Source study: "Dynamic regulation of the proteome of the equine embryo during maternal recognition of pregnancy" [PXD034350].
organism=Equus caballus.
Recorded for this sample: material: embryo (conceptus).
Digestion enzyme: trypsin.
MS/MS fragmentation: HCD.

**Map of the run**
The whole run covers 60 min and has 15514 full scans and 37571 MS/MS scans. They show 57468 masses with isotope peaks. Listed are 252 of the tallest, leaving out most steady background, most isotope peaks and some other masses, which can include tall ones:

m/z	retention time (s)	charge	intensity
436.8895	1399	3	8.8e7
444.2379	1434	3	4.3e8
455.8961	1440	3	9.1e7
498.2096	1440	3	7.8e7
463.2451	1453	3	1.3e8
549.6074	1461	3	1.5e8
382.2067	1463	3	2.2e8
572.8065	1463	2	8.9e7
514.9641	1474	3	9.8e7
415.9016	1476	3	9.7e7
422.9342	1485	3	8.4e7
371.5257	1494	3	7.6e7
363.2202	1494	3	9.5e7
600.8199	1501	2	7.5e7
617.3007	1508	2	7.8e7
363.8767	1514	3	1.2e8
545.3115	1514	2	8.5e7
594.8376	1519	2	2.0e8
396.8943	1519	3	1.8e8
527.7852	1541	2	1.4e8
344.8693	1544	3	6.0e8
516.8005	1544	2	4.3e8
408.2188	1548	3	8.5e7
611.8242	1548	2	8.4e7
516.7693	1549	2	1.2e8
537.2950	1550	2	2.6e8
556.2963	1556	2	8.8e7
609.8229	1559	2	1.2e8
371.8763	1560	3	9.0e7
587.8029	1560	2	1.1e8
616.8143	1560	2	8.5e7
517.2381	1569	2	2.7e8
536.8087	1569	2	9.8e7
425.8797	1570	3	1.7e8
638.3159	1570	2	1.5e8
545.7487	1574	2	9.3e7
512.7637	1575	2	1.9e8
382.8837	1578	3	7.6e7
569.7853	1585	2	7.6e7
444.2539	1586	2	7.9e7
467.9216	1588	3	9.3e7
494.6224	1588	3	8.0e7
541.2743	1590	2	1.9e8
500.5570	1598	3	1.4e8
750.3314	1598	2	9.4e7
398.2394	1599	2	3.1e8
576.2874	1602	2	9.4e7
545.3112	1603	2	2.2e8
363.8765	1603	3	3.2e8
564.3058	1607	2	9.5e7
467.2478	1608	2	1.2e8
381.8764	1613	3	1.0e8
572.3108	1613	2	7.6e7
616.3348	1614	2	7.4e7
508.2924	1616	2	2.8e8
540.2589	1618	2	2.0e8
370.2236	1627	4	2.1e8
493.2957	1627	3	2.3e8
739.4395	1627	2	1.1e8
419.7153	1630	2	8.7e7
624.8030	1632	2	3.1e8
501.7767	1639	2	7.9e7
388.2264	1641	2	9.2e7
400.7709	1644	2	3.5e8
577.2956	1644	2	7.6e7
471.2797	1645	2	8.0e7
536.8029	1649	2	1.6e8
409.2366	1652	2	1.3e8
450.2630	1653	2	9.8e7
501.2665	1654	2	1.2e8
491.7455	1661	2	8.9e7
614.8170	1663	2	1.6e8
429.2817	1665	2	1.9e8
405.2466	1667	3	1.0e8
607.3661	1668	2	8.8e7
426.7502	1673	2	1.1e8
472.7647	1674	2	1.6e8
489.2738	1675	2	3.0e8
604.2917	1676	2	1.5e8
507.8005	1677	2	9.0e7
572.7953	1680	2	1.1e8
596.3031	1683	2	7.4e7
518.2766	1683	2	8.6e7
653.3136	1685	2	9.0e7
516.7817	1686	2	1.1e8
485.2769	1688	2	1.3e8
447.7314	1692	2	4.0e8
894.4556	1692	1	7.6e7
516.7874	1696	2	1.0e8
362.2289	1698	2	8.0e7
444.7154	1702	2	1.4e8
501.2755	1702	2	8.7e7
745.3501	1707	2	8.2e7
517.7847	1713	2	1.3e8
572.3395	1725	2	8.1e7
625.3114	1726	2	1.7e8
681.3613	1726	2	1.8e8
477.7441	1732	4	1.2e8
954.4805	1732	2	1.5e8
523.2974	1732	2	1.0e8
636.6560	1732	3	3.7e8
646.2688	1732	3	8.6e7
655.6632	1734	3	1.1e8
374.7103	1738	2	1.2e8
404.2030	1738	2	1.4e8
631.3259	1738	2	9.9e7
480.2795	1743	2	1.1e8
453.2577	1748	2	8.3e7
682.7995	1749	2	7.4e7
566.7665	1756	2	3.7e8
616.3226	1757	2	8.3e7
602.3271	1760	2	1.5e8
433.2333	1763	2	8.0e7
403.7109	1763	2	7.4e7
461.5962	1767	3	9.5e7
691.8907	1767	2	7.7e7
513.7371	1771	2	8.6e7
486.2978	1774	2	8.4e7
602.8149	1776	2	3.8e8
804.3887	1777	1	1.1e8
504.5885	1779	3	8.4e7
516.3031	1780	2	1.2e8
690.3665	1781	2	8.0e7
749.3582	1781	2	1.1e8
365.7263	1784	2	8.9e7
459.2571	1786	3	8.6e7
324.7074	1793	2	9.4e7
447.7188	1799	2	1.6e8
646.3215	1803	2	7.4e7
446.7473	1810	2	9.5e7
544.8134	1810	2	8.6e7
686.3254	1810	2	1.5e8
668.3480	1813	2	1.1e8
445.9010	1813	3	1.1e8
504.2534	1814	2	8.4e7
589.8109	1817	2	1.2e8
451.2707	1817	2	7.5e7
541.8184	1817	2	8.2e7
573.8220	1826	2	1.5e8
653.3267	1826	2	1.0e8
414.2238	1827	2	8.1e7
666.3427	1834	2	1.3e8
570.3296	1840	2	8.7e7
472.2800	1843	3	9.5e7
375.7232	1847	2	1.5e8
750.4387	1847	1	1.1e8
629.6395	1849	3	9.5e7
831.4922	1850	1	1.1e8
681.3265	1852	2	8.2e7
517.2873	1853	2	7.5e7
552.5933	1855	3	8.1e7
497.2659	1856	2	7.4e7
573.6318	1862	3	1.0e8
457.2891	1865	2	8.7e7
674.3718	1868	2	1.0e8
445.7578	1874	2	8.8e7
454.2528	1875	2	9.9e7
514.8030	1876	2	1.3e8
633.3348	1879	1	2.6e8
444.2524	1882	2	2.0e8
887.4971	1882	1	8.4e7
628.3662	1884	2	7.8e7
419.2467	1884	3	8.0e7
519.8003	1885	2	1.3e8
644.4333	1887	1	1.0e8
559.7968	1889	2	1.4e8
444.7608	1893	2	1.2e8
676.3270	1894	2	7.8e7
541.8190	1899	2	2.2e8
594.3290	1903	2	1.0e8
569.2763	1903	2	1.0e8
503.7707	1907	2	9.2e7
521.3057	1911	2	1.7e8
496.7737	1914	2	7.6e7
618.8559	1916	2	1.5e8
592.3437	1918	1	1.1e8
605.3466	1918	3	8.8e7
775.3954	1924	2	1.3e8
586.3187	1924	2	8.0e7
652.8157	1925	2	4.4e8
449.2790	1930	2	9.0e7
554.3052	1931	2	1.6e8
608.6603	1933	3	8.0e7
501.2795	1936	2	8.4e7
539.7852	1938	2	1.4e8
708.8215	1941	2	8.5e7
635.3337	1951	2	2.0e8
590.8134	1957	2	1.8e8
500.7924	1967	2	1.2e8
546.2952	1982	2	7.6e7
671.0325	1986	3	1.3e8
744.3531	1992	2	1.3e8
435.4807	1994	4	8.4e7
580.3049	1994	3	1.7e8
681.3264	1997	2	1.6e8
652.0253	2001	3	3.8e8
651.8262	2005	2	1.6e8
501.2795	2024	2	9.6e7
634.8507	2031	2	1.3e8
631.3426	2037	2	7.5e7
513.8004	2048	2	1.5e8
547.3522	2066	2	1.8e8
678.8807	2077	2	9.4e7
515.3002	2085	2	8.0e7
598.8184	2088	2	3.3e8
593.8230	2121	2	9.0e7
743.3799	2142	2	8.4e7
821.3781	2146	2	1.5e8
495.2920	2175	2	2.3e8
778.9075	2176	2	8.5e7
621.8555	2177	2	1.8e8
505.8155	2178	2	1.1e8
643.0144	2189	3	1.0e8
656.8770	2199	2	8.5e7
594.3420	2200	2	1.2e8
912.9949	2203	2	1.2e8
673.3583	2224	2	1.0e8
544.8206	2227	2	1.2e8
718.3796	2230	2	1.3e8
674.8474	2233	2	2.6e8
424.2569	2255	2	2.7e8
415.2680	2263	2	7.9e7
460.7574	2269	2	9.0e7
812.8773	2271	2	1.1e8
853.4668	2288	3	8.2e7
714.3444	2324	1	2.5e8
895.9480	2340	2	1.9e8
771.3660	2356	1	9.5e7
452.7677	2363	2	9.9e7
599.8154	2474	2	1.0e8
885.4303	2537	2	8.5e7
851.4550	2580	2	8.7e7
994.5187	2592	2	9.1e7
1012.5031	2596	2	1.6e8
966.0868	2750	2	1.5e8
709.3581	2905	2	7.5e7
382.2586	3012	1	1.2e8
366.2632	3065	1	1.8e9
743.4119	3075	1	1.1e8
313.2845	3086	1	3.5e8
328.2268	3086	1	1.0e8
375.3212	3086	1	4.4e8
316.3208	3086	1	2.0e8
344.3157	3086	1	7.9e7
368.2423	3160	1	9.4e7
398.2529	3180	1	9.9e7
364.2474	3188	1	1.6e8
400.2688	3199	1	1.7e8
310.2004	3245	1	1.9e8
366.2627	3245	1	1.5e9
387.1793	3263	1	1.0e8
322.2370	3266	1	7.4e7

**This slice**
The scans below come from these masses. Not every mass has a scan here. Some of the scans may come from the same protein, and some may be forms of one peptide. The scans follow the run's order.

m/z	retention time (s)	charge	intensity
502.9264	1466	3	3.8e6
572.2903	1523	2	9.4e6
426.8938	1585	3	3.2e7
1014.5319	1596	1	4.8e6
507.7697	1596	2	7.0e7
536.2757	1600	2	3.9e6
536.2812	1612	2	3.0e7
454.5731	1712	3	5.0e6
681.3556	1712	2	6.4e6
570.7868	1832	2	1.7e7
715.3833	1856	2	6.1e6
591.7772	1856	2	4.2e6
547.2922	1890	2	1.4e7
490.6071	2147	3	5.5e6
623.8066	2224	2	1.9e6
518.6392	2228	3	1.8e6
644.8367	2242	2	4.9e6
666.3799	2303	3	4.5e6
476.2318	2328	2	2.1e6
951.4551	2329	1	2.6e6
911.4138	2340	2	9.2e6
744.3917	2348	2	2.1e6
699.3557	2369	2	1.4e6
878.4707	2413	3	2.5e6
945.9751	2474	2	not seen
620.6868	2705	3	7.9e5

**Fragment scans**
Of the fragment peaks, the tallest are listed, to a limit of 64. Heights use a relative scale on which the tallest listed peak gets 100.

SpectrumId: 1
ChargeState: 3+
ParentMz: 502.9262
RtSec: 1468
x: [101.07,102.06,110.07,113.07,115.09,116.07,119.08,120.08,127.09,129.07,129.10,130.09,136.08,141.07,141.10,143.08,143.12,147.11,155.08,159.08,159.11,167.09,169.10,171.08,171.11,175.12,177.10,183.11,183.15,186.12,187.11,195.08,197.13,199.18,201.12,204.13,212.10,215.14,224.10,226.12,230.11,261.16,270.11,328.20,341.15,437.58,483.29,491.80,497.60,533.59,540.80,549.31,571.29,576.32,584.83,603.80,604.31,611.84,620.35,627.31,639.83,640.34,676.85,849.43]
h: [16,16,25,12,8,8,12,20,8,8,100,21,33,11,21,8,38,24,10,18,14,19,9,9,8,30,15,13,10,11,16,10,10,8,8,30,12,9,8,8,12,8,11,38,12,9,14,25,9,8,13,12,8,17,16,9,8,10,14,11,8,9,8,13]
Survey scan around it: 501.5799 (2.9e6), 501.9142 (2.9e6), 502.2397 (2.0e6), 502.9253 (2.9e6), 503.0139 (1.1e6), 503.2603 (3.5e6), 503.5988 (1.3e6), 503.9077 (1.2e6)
Potential peptides:
* TQSVEITKTDAEGK, 90%
Source protein: CD2 associated protein (CD2AP, A0A3Q2IEX7)
Matched peaks:
147.11 → y(1)
204.13 → y(2)
167.09 → y(3)++
849.43 → y(8)
230.11 → b(2)
129.10 → y(1)-H2O
130.09 → y(1)-NH3
186.12 → y(2)-H2O
187.11 → y(2)-NH3
212.10 → b(2)-H2O
101.07 → Q immonium
102.06 → E immonium

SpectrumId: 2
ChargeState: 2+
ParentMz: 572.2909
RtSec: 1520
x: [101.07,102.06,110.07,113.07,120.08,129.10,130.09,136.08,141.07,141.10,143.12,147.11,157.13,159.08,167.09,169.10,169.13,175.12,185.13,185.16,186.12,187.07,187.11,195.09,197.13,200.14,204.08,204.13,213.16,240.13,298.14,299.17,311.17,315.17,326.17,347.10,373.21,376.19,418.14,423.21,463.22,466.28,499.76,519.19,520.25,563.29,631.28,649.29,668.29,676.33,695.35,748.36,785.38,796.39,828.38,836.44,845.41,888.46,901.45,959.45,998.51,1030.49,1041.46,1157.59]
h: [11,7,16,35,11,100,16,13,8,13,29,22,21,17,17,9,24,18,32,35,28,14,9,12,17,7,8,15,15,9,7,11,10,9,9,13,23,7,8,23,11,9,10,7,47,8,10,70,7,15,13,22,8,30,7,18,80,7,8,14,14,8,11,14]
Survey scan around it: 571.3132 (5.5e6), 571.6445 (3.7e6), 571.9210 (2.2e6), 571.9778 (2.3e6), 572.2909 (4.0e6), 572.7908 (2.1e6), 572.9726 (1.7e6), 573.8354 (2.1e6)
Potential peptides: no confident match

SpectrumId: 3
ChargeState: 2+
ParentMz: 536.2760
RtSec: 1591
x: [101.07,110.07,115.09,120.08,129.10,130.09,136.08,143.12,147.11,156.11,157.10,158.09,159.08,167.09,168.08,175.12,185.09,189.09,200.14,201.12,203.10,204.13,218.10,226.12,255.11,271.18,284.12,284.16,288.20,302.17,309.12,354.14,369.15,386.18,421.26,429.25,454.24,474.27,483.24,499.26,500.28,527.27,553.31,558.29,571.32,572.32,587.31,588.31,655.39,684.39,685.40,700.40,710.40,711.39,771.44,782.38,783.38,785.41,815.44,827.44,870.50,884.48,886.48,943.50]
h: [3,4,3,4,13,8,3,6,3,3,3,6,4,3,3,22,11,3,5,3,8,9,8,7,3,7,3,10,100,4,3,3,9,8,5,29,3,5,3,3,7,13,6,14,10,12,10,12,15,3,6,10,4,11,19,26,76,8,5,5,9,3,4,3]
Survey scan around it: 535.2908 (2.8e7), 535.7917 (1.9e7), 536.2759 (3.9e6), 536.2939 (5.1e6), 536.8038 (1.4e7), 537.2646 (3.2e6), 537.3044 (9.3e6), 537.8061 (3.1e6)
Potential peptides:
* QGANINE(cam)IR, 90%
Source protein: Poly(rC) binding protein 1 (PCBP1, A0A9L0SKS1)
Matched peaks:
175.12 → y(1)
288.20 → y(2)
474.27 → y(3)
588.31 → y(4)
815.44 → y(6)
886.48 → y(7)
943.50 → y(8)
271.18 → y(2)-NH3
168.08 → b(2)-H2O
354.14 → b(4)-NH3
101.07 → a(1)
158.09 → a(2)
527.27 → precursor-H2O++

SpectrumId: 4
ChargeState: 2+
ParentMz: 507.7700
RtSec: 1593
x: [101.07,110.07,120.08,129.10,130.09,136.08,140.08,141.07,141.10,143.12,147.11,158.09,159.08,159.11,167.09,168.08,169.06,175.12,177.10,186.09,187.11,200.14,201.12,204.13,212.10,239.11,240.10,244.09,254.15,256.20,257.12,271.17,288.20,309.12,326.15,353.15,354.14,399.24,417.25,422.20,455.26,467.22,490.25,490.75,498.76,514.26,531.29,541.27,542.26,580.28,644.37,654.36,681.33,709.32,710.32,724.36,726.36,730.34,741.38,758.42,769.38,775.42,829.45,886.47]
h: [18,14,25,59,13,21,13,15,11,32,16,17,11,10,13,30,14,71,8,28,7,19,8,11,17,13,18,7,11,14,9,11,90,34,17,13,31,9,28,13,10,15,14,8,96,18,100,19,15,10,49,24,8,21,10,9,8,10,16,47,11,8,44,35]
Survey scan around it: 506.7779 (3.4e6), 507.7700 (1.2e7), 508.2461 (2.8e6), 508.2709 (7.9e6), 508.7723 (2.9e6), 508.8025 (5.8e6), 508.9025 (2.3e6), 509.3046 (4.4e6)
Against scan 3, this peptide measures about 57.01 Da lighter. Shared peaks include that scan's y(1) and y(2). Moved by the same mass: that scan's y(3) to 417.25, y(4) to 531.29, y(6) to 758.42, y(7) to 829.45, y(8) to 886.47.
Potential peptides:
* QGANINEIR, 99%
Source protein: Poly(rC) binding protein 1 (PCBP1, A0A9L0SKS1)
Matched peaks:
175.12 → y(1)
288.20 → y(2)
417.25 → y(3)
531.29 → y(4)
644.37 → y(5)
758.42 → y(6)
829.45 → y(7)
886.47 → y(8)
186.09 → b(2)
257.12 → b(3)
271.17 → y(2)-NH3
399.24 → y(3)-H2O
514.26 → y(4)-NH3
741.38 → y(6)-NH3
168.08 → b(2)-H2O
169.06 → b(2)-NH3
239.11 → b(3)-H2O
240.10 → b(3)-NH3
353.15 → b(4)-H2O
354.14 → b(4)-NH3
467.22 → b(5)-NH3
580.28 → b(6)-H2O
709.32 → b(7)-H2O
710.32 → b(7)-NH3
101.07 → a(1)
158.09 → a(2)
498.76 → precursor-H2O++
244.09 → internal-NE

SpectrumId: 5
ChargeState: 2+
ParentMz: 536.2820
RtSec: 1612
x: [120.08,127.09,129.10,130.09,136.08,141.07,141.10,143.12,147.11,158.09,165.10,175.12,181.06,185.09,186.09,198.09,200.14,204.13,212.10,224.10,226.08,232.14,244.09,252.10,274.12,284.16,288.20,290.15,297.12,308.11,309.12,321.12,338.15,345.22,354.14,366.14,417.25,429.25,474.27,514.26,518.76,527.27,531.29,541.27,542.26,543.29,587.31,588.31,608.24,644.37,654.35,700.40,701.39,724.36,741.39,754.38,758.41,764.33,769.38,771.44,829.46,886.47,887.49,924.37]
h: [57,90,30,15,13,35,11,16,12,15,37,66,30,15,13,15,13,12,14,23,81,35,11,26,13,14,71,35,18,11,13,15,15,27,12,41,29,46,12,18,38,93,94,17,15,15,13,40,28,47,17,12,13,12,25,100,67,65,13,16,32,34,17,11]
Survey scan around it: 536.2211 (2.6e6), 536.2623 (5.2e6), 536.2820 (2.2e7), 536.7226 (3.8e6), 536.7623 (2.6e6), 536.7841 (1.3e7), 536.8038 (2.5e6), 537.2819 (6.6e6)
Relative to scan 4, the neutral mass is about 57.02 Da heavier. Shared peaks include that scan's y(1), y(2), y(3), y(4), y(5), y(6), y(7) and y(8).
Potential peptides:
* (cam)-QGANINEIR, 85%
* other, 15%
Source protein: Poly(rC) binding protein 1 (PCBP1, A0A9L0SKS1)
Matched peaks:
175.12 → y(1)
288.20 → y(2)
417.25 → y(3)
531.29 → y(4)
644.37 → y(5)
758.41 → y(6)
829.46 → y(7)
886.47 → y(8)
186.09 → b(1)
541.27 → b(5)
514.26 → y(4)-NH3
741.39 → y(6)-NH3
226.08 → b(2)-NH3
297.12 → b(3)-NH3
158.09 → a(1)
527.27 → precursor-H2O++

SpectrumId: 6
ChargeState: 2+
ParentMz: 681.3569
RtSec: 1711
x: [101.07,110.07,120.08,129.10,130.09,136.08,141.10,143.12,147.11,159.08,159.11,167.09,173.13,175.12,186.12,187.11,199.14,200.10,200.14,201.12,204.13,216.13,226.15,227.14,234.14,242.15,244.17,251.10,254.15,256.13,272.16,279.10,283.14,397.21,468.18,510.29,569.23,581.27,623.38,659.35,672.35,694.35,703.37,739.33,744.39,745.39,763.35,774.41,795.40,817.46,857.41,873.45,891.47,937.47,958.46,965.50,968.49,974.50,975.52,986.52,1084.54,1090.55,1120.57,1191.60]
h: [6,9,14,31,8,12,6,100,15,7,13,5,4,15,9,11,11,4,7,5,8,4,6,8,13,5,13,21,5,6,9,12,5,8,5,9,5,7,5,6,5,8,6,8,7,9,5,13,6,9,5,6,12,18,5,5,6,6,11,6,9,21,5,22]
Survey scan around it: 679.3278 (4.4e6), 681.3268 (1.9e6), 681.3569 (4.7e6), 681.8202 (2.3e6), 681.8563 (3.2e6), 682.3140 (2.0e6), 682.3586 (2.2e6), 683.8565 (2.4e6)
Potential peptides:
* (cam)-ITDSAGHILYSK, 85%
* other, 15%
Source protein: Transmembrane p24 trafficking protein 10 (TMED10, A0A9L0TEG8)
Matched peaks:
147.11 → y(1)
234.14 → y(2)
397.21 → y(3)
510.29 → y(4)
623.38 → y(5)
817.46 → y(7)
975.52 → y(9)
1090.55 → y(10)
1191.60 → y(11)
272.16 → b(2)
739.33 → b(7)
965.50 → b(9)
129.10 → y(1)-H2O
130.09 → y(1)-NH3
216.13 → y(2)-H2O
254.15 → b(2)-H2O
143.12 → a(1)
244.17 → a(2)
672.35 → precursor-H2O++
159.08 → internal-SA
251.10 → internal-YS
110.07 → H immonium
136.08 → Y immonium

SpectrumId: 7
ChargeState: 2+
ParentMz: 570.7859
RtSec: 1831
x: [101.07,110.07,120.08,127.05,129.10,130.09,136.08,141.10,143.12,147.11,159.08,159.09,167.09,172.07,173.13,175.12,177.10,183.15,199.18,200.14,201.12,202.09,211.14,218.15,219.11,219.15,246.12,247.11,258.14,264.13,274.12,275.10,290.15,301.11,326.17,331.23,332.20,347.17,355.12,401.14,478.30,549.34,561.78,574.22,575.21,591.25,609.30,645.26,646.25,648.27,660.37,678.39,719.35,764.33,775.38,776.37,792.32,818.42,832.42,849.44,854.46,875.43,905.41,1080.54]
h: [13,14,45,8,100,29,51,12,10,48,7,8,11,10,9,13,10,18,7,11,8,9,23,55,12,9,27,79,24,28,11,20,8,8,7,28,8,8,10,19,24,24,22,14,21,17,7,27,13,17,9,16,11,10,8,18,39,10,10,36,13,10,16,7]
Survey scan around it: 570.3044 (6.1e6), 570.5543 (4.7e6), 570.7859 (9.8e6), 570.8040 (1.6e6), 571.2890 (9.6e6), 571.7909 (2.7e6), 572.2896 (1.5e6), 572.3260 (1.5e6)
Potential peptides:
* QYGNEAFLAK, 99%
Source protein: T-complex protein 1 subunit theta (K9K236)
Matched peaks:
147.11 → y(1)
218.15 → y(2)
331.23 → y(3)
478.30 → y(4)
549.34 → y(5)
678.39 → y(6)
849.44 → y(8)
129.10 → y(1)-H2O
130.09 → y(1)-NH3
200.14 → y(2)-H2O
201.12 → y(2)-NH3
660.37 → y(6)-H2O
832.42 → y(8)-NH3
274.12 → b(2)-H2O
275.10 → b(2)-NH3
574.22 → b(5)-H2O
575.21 → b(5)-NH3
645.26 → b(6)-H2O
646.25 → b(6)-NH3
905.41 → b(8)-H2O
101.07 → a(1)
264.13 → a(2)
561.78 → precursor-H2O++
172.07 → internal-GN
219.11 → internal-AF
301.11 → internal-GNE
332.20 → internal-AFL
120.08 → F immonium
136.08 → Y immonium

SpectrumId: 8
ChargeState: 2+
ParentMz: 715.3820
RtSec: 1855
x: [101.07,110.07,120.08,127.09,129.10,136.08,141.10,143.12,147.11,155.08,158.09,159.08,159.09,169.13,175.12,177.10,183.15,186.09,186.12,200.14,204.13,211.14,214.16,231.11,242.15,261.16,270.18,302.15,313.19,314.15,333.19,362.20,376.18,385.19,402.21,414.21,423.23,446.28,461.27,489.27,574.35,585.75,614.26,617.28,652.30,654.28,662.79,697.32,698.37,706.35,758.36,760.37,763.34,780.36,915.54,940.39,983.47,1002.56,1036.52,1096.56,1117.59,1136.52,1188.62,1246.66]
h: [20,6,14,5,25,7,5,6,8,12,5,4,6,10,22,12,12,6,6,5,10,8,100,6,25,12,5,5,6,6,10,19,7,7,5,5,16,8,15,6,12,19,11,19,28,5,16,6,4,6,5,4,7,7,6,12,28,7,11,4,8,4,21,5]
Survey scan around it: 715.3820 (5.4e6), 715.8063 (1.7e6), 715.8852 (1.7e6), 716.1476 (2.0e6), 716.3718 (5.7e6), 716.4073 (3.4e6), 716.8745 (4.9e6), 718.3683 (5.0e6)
Potential peptides:
* (cam)-AIADSGANVIVTGGK, 70%
* other, 30%
Source protein: T-complex protein 1 subunit theta (K9K236), if the peptide is right
Matched peaks:
147.11 → y(1)
204.13 → y(2)
261.16 → y(3)
362.20 → y(4)
461.27 → y(5)
574.35 → y(6)
1002.56 → y(11)
1117.59 → y(12)
1188.62 → y(13)
242.15 → b(2)
313.19 → b(3)
129.10 → y(1)-H2O
186.12 → y(2)-H2O
101.07 → a(1)
214.16 → a(2)

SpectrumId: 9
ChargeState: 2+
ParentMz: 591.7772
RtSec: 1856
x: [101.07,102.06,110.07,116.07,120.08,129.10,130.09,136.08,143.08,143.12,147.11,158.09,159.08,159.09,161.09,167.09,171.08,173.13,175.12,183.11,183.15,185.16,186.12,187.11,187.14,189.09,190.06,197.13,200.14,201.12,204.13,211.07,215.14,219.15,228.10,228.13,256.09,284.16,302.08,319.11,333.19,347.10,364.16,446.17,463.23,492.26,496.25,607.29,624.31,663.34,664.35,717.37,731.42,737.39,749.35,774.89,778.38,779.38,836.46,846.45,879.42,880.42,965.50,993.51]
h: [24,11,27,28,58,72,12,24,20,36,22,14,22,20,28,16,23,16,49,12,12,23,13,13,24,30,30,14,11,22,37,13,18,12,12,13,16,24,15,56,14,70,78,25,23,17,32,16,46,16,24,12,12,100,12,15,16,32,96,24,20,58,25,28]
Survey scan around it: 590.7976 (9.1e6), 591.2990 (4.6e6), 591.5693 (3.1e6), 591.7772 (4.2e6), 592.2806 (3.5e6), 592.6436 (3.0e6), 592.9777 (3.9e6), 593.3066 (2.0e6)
Potential peptides:
* (cam)-C(cam)EVLQYSAR, 85%
* C(cam)E(cam)VLQYSAR, 5%
Source protein: NADH dehydrogenase [ubiquinone] 1 alpha subcomplex subunit 10, mitochondrial (K9K3S9)
Matched peaks (first sequence):
175.12 → y(1)
333.19 → y(3)
496.25 → y(4)
624.31 → y(5)
737.39 → y(6)
836.46 → y(7)
965.50 → y(8)
347.10 → b(2)
446.17 → b(3)
158.09 → y(1)-NH3
607.29 → y(5)-NH3
190.06 → a(1)
319.11 → a(2)
101.07 → Q immonium
102.06 → E immonium
136.08 → Y immonium

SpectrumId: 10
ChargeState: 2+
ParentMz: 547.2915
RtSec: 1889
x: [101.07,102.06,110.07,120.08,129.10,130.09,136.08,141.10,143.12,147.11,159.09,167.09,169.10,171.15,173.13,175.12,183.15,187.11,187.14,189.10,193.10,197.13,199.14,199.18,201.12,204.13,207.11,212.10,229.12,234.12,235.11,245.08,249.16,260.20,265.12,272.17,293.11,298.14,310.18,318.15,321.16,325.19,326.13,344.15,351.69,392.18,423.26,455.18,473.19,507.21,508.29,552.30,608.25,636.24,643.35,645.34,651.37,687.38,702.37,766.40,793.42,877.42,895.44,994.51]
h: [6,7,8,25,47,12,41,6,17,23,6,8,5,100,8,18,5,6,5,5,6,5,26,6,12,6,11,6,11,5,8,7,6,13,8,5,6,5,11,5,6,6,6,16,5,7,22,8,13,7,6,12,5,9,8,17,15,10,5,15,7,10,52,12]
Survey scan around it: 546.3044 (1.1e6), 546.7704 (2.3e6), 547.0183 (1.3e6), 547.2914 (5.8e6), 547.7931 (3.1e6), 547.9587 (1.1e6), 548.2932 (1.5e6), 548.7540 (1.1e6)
Potential peptides:
* VVEDVEYLK, 99%
Source protein: NADH dehydrogenase [ubiquinone] 1 alpha subcomplex subunit 10, mitochondrial (K9K3S9)
Matched peaks:
147.11 → y(1)
260.20 → y(2)
423.26 → y(3)
552.30 → y(4)
651.37 → y(5)
766.40 → y(6)
895.44 → y(7)
994.51 → y(8)
199.14 → b(2)
129.10 → y(1)-H2O
130.09 → y(1)-NH3
877.42 → y(7)-H2O
310.18 → b(3)-H2O
171.15 → a(2)
201.12 → internal-VE-CO
229.12 → internal-VE
245.08 → internal-ED
265.12 → internal-EY-CO
293.11 → internal-EY
326.13 → internal-VED-H2O
344.15 → internal-VED
392.18 → internal-VEY
473.19 → internal-EDVE
507.21 → internal-DVEY
102.06 → E immonium
136.08 → Y immonium

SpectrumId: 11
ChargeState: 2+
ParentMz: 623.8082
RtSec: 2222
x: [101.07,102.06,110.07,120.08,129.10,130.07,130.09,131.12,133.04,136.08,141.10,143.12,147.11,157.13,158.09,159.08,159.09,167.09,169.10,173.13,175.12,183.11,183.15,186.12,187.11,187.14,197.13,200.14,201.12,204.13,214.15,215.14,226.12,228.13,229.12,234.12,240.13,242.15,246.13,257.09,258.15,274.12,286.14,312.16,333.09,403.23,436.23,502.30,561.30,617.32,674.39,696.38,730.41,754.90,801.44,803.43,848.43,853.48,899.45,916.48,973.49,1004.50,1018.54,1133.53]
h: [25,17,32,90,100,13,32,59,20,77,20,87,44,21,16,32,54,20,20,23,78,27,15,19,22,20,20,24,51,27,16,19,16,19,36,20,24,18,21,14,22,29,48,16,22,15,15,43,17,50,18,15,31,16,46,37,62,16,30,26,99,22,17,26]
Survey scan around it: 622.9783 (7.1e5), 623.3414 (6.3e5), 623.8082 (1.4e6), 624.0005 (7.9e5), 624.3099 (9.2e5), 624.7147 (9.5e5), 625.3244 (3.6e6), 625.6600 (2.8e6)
Potential peptides:
* LC(cam)GDALDVLDR, 99%
Source protein: Small ribosomal subunit protein mS27 (MRPS27, F6TCA0)
Matched peaks:
175.12 → y(1)
403.23 → y(3)
502.30 → y(4)
617.32 → y(5)
730.41 → y(6)
801.44 → y(7)
916.48 → y(8)
973.49 → y(9)
1133.53 → y(10)
274.12 → b(2)
158.09 → y(1)-NH3
899.45 → y(8)-NH3
246.13 → a(2)
333.09 → internal-C(cam)GD
133.04 → C(cam) immonium

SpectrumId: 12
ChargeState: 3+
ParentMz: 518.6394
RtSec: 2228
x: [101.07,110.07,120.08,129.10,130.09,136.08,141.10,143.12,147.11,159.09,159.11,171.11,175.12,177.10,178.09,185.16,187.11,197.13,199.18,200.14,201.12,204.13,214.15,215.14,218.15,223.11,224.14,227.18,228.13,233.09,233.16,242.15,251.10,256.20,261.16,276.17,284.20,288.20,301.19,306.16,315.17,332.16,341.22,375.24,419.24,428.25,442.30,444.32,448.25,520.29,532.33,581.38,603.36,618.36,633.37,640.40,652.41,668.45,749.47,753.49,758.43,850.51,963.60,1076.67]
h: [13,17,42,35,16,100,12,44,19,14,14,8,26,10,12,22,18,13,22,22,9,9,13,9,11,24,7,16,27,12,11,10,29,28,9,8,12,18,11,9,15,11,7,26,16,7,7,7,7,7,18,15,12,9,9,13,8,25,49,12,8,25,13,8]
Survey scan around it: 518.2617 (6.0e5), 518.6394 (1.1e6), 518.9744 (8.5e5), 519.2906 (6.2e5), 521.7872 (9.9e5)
Potential peptides:
* YSVQLLTPAHLLAK, 99%
Source protein: RuvB-like helicase (RUVBL1, A0A9L0RH81)
Matched peaks:
147.11 → y(1)
218.15 → y(2)
444.32 → y(4)
581.38 → y(5)
652.41 → y(6)
749.47 → y(7)
375.24 → y(7)++
850.51 → y(8)
963.60 → y(9)
1076.67 → y(10)
251.10 → b(2)
129.10 → y(1)-H2O
130.09 → y(1)-NH3
200.14 → y(2)-H2O
201.12 → y(2)-NH3
233.09 → b(2)-H2O
332.16 → b(3)-H2O
223.11 → a(2)
306.16 → internal-PAH
315.17 → internal-SVQ
341.22 → internal-VQL
419.24 → internal-PAHL
428.25 → internal-SVQL
532.33 → internal-PAHLL
603.36 → internal-PAHLLA
101.07 → Q immonium
110.07 → H immonium
136.08 → Y immonium

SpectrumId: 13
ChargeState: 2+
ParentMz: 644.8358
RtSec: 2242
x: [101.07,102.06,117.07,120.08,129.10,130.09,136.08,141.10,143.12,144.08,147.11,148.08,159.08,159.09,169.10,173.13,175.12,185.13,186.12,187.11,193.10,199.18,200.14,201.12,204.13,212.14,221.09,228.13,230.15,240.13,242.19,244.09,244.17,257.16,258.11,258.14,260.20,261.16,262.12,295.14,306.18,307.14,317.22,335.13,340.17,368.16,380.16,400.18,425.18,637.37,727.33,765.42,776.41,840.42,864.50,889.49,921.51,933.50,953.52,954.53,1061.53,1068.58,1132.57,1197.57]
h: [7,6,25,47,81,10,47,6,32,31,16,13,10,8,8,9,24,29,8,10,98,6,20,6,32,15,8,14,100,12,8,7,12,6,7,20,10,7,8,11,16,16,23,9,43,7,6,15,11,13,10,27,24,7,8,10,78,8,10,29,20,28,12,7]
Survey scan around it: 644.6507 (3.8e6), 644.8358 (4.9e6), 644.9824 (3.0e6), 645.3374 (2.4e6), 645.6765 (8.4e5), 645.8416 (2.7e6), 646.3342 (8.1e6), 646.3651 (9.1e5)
Potential peptides:
* (cam)-YFGVQSYIVR, 85%
* other, 15%
Source protein: Lipocalin 2 (LCN2, A0A9L0SLH9)
Matched peaks:
175.12 → y(1)
637.37 → y(5)
765.42 → y(6)
864.50 → y(7)
921.51 → y(8)
1068.58 → y(9)
221.09 → b(1)
368.16 → b(2)
425.18 → b(3)
257.16 → y(2)-NH3
193.10 → a(1)
340.17 → a(2)
101.07 → Q immonium
120.08 → F immonium
136.08 → Y immonium

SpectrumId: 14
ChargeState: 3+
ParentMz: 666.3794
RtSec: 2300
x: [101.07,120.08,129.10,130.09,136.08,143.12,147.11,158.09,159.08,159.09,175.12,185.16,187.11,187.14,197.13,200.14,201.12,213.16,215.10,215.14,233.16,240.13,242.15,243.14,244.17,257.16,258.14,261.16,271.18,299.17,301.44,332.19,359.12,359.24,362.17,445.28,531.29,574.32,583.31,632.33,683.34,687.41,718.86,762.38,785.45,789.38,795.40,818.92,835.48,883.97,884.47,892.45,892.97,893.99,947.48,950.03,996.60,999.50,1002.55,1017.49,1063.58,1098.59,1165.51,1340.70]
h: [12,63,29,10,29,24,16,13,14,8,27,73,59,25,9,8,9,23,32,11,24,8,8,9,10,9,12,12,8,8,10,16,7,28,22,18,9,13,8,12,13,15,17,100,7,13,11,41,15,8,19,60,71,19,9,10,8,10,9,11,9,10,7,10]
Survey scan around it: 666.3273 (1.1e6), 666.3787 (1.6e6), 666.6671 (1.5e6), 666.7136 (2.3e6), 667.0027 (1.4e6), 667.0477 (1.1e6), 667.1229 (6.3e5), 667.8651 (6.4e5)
Potential peptides:
* VIDTSLTRDPLVIELGQK, 99%
Source protein: peptidylprolyl isomerase (FKBP11, A0A3Q2I4D1)
Matched peaks:
147.11 → y(1)
332.19 → y(3)
445.28 → y(4)
574.32 → y(5)
687.41 → y(6)
835.48 → y(15)++
213.16 → b(2)
1098.59 → b(10)
129.10 → y(1)-H2O
130.09 → y(1)-NH3
257.16 → y(2)-H2O
258.14 → y(2)-NH3
884.47 → y(16)-NH3++
185.16 → a(2)
299.17 → internal-LGQ
101.07 → Q immonium

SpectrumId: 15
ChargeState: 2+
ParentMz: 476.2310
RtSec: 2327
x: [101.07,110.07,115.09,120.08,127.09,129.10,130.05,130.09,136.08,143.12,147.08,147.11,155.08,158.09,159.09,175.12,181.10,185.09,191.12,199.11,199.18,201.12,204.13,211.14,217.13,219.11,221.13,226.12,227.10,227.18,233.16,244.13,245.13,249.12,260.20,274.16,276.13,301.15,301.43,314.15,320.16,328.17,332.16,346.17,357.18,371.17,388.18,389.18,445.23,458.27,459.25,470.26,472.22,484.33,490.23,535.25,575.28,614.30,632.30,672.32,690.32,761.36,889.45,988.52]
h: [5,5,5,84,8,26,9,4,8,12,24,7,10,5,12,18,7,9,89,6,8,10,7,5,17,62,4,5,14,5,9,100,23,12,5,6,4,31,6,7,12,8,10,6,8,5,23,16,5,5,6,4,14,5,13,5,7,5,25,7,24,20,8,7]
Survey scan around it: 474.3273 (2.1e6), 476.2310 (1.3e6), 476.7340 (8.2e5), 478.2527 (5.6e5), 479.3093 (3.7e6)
Potential peptides:
* AFTPFSGPQ, 99%
Source protein: Xaa-Pro dipeptidase (PEPD, F6Y2H3)
Matched peaks:
147.08 → y(1)
244.13 → y(2)
301.15 → y(3)
388.18 → y(4)
535.25 → y(5)
632.30 → y(6)
219.11 → b(2)
320.16 → b(3)
130.05 → y(1)-NH3
226.12 → y(2)-H2O
227.10 → y(2)-NH3
614.30 → y(6)-H2O
690.32 → b(7)-H2O
191.12 → a(2)
127.09 → internal-GP-CO
155.08 → internal-GP
181.10 → internal-TP-H2O
199.11 → internal-TP
217.13 → internal-PF-CO
221.13 → internal-FT-CO
245.13 → internal-PF
249.12 → internal-FT
314.15 → internal-PFS-H2O
328.17 → internal-FTP-H2O
332.16 → internal-PFS
346.17 → internal-FTP
101.07 → Q immonium
120.08 → F immonium

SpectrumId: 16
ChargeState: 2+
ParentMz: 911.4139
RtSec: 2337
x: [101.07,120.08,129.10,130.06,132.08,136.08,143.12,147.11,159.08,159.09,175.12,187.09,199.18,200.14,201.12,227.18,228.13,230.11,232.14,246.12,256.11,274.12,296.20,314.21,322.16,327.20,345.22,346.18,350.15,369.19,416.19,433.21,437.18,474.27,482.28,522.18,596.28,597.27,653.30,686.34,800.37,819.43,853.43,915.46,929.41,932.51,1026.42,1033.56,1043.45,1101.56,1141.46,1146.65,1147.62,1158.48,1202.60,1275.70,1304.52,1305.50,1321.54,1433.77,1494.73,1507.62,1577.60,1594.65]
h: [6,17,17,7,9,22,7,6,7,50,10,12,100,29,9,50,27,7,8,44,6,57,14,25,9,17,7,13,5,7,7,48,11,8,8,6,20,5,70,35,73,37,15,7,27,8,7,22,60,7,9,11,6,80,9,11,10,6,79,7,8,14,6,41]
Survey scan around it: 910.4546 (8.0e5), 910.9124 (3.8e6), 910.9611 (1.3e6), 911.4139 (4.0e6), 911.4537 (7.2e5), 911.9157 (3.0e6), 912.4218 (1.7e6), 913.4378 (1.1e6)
Potential peptides: none found

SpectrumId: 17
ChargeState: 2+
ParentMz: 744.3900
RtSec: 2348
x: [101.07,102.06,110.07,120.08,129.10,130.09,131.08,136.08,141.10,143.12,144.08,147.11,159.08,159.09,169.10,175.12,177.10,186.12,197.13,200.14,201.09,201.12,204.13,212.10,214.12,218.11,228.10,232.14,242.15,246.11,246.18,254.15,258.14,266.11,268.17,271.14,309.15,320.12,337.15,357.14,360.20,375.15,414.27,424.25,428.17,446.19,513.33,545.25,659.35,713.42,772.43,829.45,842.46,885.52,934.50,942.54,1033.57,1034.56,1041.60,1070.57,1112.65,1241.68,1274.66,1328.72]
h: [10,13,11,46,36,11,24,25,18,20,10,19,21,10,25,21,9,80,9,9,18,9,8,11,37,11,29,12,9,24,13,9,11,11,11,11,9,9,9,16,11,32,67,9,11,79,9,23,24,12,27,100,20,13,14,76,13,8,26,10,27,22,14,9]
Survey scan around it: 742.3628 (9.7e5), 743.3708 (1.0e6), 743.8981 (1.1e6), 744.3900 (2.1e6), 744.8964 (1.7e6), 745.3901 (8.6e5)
Potential peptides:
* NVGFDIEAEVPAVK, 99%
Source protein: T-complex protein 1 subunit theta (K9K236)
Matched peaks:
147.11 → y(1)
246.18 → y(2)
414.27 → y(4)
513.33 → y(5)
713.42 → y(7)
842.46 → y(8)
1070.57 → y(10)
1274.66 → y(12)
214.12 → b(2)
271.14 → b(3)
129.10 → y(1)-H2O
130.09 → y(1)-NH3
186.12 → a(2)
268.17 → internal-VPA
320.12 → internal-GFD
102.06 → E immonium
120.08 → F immonium

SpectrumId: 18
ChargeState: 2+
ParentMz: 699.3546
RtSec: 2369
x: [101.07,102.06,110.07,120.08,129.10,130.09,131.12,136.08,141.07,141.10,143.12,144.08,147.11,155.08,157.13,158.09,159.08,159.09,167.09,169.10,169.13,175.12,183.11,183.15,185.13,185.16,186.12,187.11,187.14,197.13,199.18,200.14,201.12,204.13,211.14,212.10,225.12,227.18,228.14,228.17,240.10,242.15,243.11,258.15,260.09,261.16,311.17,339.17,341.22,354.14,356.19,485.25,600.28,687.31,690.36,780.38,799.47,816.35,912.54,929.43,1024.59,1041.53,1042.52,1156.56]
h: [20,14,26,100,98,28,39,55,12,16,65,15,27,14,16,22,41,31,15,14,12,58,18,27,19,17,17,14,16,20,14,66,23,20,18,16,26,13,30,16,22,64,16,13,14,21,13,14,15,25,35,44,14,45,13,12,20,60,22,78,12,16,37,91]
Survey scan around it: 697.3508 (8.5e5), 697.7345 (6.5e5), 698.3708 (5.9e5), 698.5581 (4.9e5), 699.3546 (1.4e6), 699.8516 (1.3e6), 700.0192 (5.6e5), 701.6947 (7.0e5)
Potential peptides:
* LQNLLESDYFR, 99%
Source protein: ERO1-like protein alpha (ERO1A, A0A9L0SI63)
Matched peaks:
175.12 → y(1)
485.25 → y(3)
600.28 → y(4)
687.31 → y(5)
816.35 → y(6)
929.43 → y(7)
1042.52 → y(8)
1156.56 → y(9)
242.15 → b(2)
356.19 → b(3)
158.09 → y(1)-NH3
225.12 → b(2)-NH3
339.17 → b(3)-NH3
690.36 → precursor-H2O++
199.18 → internal-LL-CO
200.14 → internal-NL-CO
227.18 → internal-LL
228.14 → internal-NL
243.11 → internal-QN
341.22 → internal-NLL
101.07 → Q immonium
102.06 → E immonium
120.08 → F immonium
136.08 → Y immonium

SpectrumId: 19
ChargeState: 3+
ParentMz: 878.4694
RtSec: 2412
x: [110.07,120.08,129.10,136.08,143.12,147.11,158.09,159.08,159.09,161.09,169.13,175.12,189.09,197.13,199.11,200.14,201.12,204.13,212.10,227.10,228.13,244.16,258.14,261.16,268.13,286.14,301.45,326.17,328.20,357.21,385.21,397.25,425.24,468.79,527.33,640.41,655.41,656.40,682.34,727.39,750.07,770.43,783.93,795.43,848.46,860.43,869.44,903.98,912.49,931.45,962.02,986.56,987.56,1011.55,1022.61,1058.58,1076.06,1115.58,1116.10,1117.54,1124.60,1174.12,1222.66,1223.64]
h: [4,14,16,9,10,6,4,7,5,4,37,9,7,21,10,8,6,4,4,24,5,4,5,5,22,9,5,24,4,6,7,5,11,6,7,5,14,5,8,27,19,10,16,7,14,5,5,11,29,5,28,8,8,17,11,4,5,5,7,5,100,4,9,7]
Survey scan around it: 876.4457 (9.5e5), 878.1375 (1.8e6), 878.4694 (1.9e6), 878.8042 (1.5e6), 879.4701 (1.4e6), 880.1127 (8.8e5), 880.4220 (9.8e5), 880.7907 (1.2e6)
Potential peptides:
* STPVPEVVQELPLTSAVDDVRQPR with an M+1 precursor, 99%
Source protein: Occludin (OCLN, F6Y0W1)
Matched peaks:
175.12 → y(1)
655.41 → y(5)
328.20 → y(5)++
770.43 → y(6)
727.39 → y(13)++
783.93 → y(14)++
848.46 → y(15)++
912.49 → y(16)++
962.02 → y(17)++
1011.55 → y(18)++
1124.60 → y(20)++
1174.12 → y(21)++
1222.66 → y(22)++
189.09 → b(2)
286.14 → b(3)
385.21 → b(4)
158.09 → y(1)-NH3
903.98 → y(16)-NH3++
1116.10 → y(20)-NH3++
268.13 → b(3)-H2O
161.09 → a(2)
258.14 → a(3)
357.21 → a(4)
159.08 → internal-SA
169.13 → internal-PV-CO
197.13 → internal-PV
199.11 → internal-TP
200.14 → internal-VQ-CO
227.10 → internal-PE
228.13 → internal-VQ
326.17 → internal-VPE
425.24 → internal-VPEV
682.34 → internal-PEVVQE

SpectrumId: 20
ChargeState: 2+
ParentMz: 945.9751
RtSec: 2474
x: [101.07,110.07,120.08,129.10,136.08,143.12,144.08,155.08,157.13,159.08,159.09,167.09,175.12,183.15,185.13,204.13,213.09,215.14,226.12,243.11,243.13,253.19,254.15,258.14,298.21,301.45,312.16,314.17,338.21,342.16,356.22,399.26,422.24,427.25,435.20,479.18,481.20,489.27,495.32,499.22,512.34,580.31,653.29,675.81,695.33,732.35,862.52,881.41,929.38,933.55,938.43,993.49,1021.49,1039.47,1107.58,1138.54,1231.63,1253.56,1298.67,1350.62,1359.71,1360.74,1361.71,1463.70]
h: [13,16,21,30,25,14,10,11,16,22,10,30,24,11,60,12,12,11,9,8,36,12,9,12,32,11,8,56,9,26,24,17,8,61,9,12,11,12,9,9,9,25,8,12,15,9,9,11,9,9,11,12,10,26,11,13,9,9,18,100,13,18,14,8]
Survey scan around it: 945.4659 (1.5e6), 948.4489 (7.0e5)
Potential peptides:
* LALELPDVTNEDSAFQK with an M+1 precursor, 99%
Source protein: Regulator of microtubule dynamics protein 3 (RMDN3, A0A9L0TFH5)
Matched peaks:
422.24 → y(3)
580.31 → y(5)
695.33 → y(6)
938.43 → y(8)
1039.47 → y(9)
1138.54 → y(10)
1253.56 → y(11)
1350.62 → y(12)
675.81 → y(12)++
1463.70 → y(13)
732.35 → y(13)++
185.13 → b(2)
298.21 → b(3)
427.25 → b(4)
129.10 → y(1)-H2O
258.14 → y(2)-NH3
157.13 → a(2)
399.26 → a(4)
312.16 → internal-PDV
338.21 → internal-LEL-H2O
356.22 → internal-LEL
101.07 → Q immonium
120.08 → F immonium

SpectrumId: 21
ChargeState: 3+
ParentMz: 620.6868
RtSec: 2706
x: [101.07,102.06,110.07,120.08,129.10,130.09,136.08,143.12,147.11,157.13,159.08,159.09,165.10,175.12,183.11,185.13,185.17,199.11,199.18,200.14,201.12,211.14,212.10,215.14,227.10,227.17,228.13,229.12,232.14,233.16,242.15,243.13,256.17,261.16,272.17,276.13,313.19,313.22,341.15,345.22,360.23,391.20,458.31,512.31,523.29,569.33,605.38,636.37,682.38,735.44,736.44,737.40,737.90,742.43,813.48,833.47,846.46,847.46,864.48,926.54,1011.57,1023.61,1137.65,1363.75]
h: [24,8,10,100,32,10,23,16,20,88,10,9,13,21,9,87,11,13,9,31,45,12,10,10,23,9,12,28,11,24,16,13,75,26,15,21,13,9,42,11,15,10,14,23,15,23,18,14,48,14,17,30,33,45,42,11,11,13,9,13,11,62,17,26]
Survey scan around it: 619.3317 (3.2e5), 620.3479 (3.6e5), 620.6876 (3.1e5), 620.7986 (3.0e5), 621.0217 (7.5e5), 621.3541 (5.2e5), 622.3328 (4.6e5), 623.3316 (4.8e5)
Potential peptides:
* AIALQPENPLAHFLLGR, 99%
Source protein: Regulator of microtubule dynamics protein 3 (RMDN3, A0A9L0TFH5)
Matched peaks:
175.12 → y(1)
232.14 → y(2)
345.22 → y(3)
458.31 → y(4)
605.38 → y(5)
742.43 → y(6)
813.48 → y(7)
1023.61 → y(9)
512.31 → y(9)++
1137.65 → y(10)
569.33 → y(10)++
1363.75 → y(12)
682.38 → y(12)++
185.13 → b(2)
256.17 → b(3)
737.40 → y(13)-H2O++
737.90 → y(13)-NH3++
157.13 → a(2)
199.11 → internal-PE-CO
199.18 → internal-LL-CO
211.14 → internal-PL
212.10 → internal-NP
227.10 → internal-PE
227.17 → internal-LL
233.16 → internal-FL-CO
242.15 → internal-LQ
261.16 → internal-FL
313.19 → internal-ALQ
341.15 → internal-PEN
101.07 → Q immonium
102.06 → E immonium
110.07 → H immonium
120.08 → F immonium
Apparently also in the isolation window: DLFQVIYNVK (2+), giving y(1) 147.11, b(2) 229.12, y(3) 360.23, y(4) 523.29, y(5) 636.37, y(6) 735.44

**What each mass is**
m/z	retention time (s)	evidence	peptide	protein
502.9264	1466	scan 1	TQSVEITKTDAEGK	CD2AP
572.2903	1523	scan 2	unknown	-
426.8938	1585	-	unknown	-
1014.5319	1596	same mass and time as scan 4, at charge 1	QGANINEIR	PCBP1
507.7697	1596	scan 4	QGANINEIR	PCBP1
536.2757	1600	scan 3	QGANINE(cam)IR	PCBP1
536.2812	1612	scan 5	(cam)-QGANINEIR	PCBP1
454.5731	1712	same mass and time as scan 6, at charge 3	(cam)-ITDSAGHILYSK	TMED10
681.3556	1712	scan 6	(cam)-ITDSAGHILYSK	TMED10
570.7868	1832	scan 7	QYGNEAFLAK	T-complex protein 1 subunit theta (K9K236)
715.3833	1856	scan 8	(cam)-AIADSGANVIVTGGK (uncertain)	T-complex protein 1 subunit theta (K9K236), if the peptide is right
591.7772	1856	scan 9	(cam)-C(cam)EVLQYSAR (site uncertain)	NADH dehydrogenase [ubiquinone] 1 alpha subcomplex subunit 10, mitochondrial (K9K3S9)
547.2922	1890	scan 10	VVEDVEYLK	NADH dehydrogenase [ubiquinone] 1 alpha subcomplex subunit 10, mitochondrial (K9K3S9)
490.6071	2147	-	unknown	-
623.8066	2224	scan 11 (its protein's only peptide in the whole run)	LC(cam)GDALDVLDR	MRPS27 (rests on one peptide)
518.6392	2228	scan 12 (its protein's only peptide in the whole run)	YSVQLLTPAHLLAK	RUVBL1 (rests on one peptide)
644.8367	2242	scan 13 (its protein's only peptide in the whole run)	(cam)-YFGVQSYIVR	LCN2 (rests on one peptide)
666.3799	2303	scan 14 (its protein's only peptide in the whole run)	VIDTSLTRDPLVIELGQK	FKBP11 (rests on one peptide)
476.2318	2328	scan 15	AFTPFSGPQ	PEPD
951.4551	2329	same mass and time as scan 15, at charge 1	AFTPFSGPQ	PEPD
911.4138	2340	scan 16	unknown	-
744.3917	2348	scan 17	NVGFDIEAEVPAVK	T-complex protein 1 subunit theta (K9K236)
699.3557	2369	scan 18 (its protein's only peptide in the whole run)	LQNLLESDYFR	ERO1A (rests on one peptide)
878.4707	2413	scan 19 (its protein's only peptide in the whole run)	STPVPEVVQELPLTSAVDDVRQPR with an M+1 precursor	OCLN (rests on one peptide)
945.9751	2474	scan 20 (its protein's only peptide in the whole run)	LALELPDVTNEDSAFQK with an M+1 precursor	RMDN3 (rests on one peptide)
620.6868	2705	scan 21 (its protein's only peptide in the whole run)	AIALQPENPLAHFLLGR	RMDN3 (rests on one peptide)

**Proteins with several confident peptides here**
- Scans 7 and 17: 2 peptides of T-complex protein 1 subunit theta (K9K236). These scans cover residues 172-181 and 477-490 of its 548 residues. Scan 8 may belong here too.
- Scans 9 and 10: 2 peptides of NADH dehydrogenase [ubiquinone] 1 alpha subcomplex subunit 10, mitochondrial (K9K3S9). These scans cover residues 207-215 and 223-231 of its 309 residues.
- Scans 20 and 21: 2 peptides of Regulator of microtubule dynamics protein 3 (RMDN3, A0A9L0TFH5). These scans cover residues 368-384 and 456-472 of its 483 residues.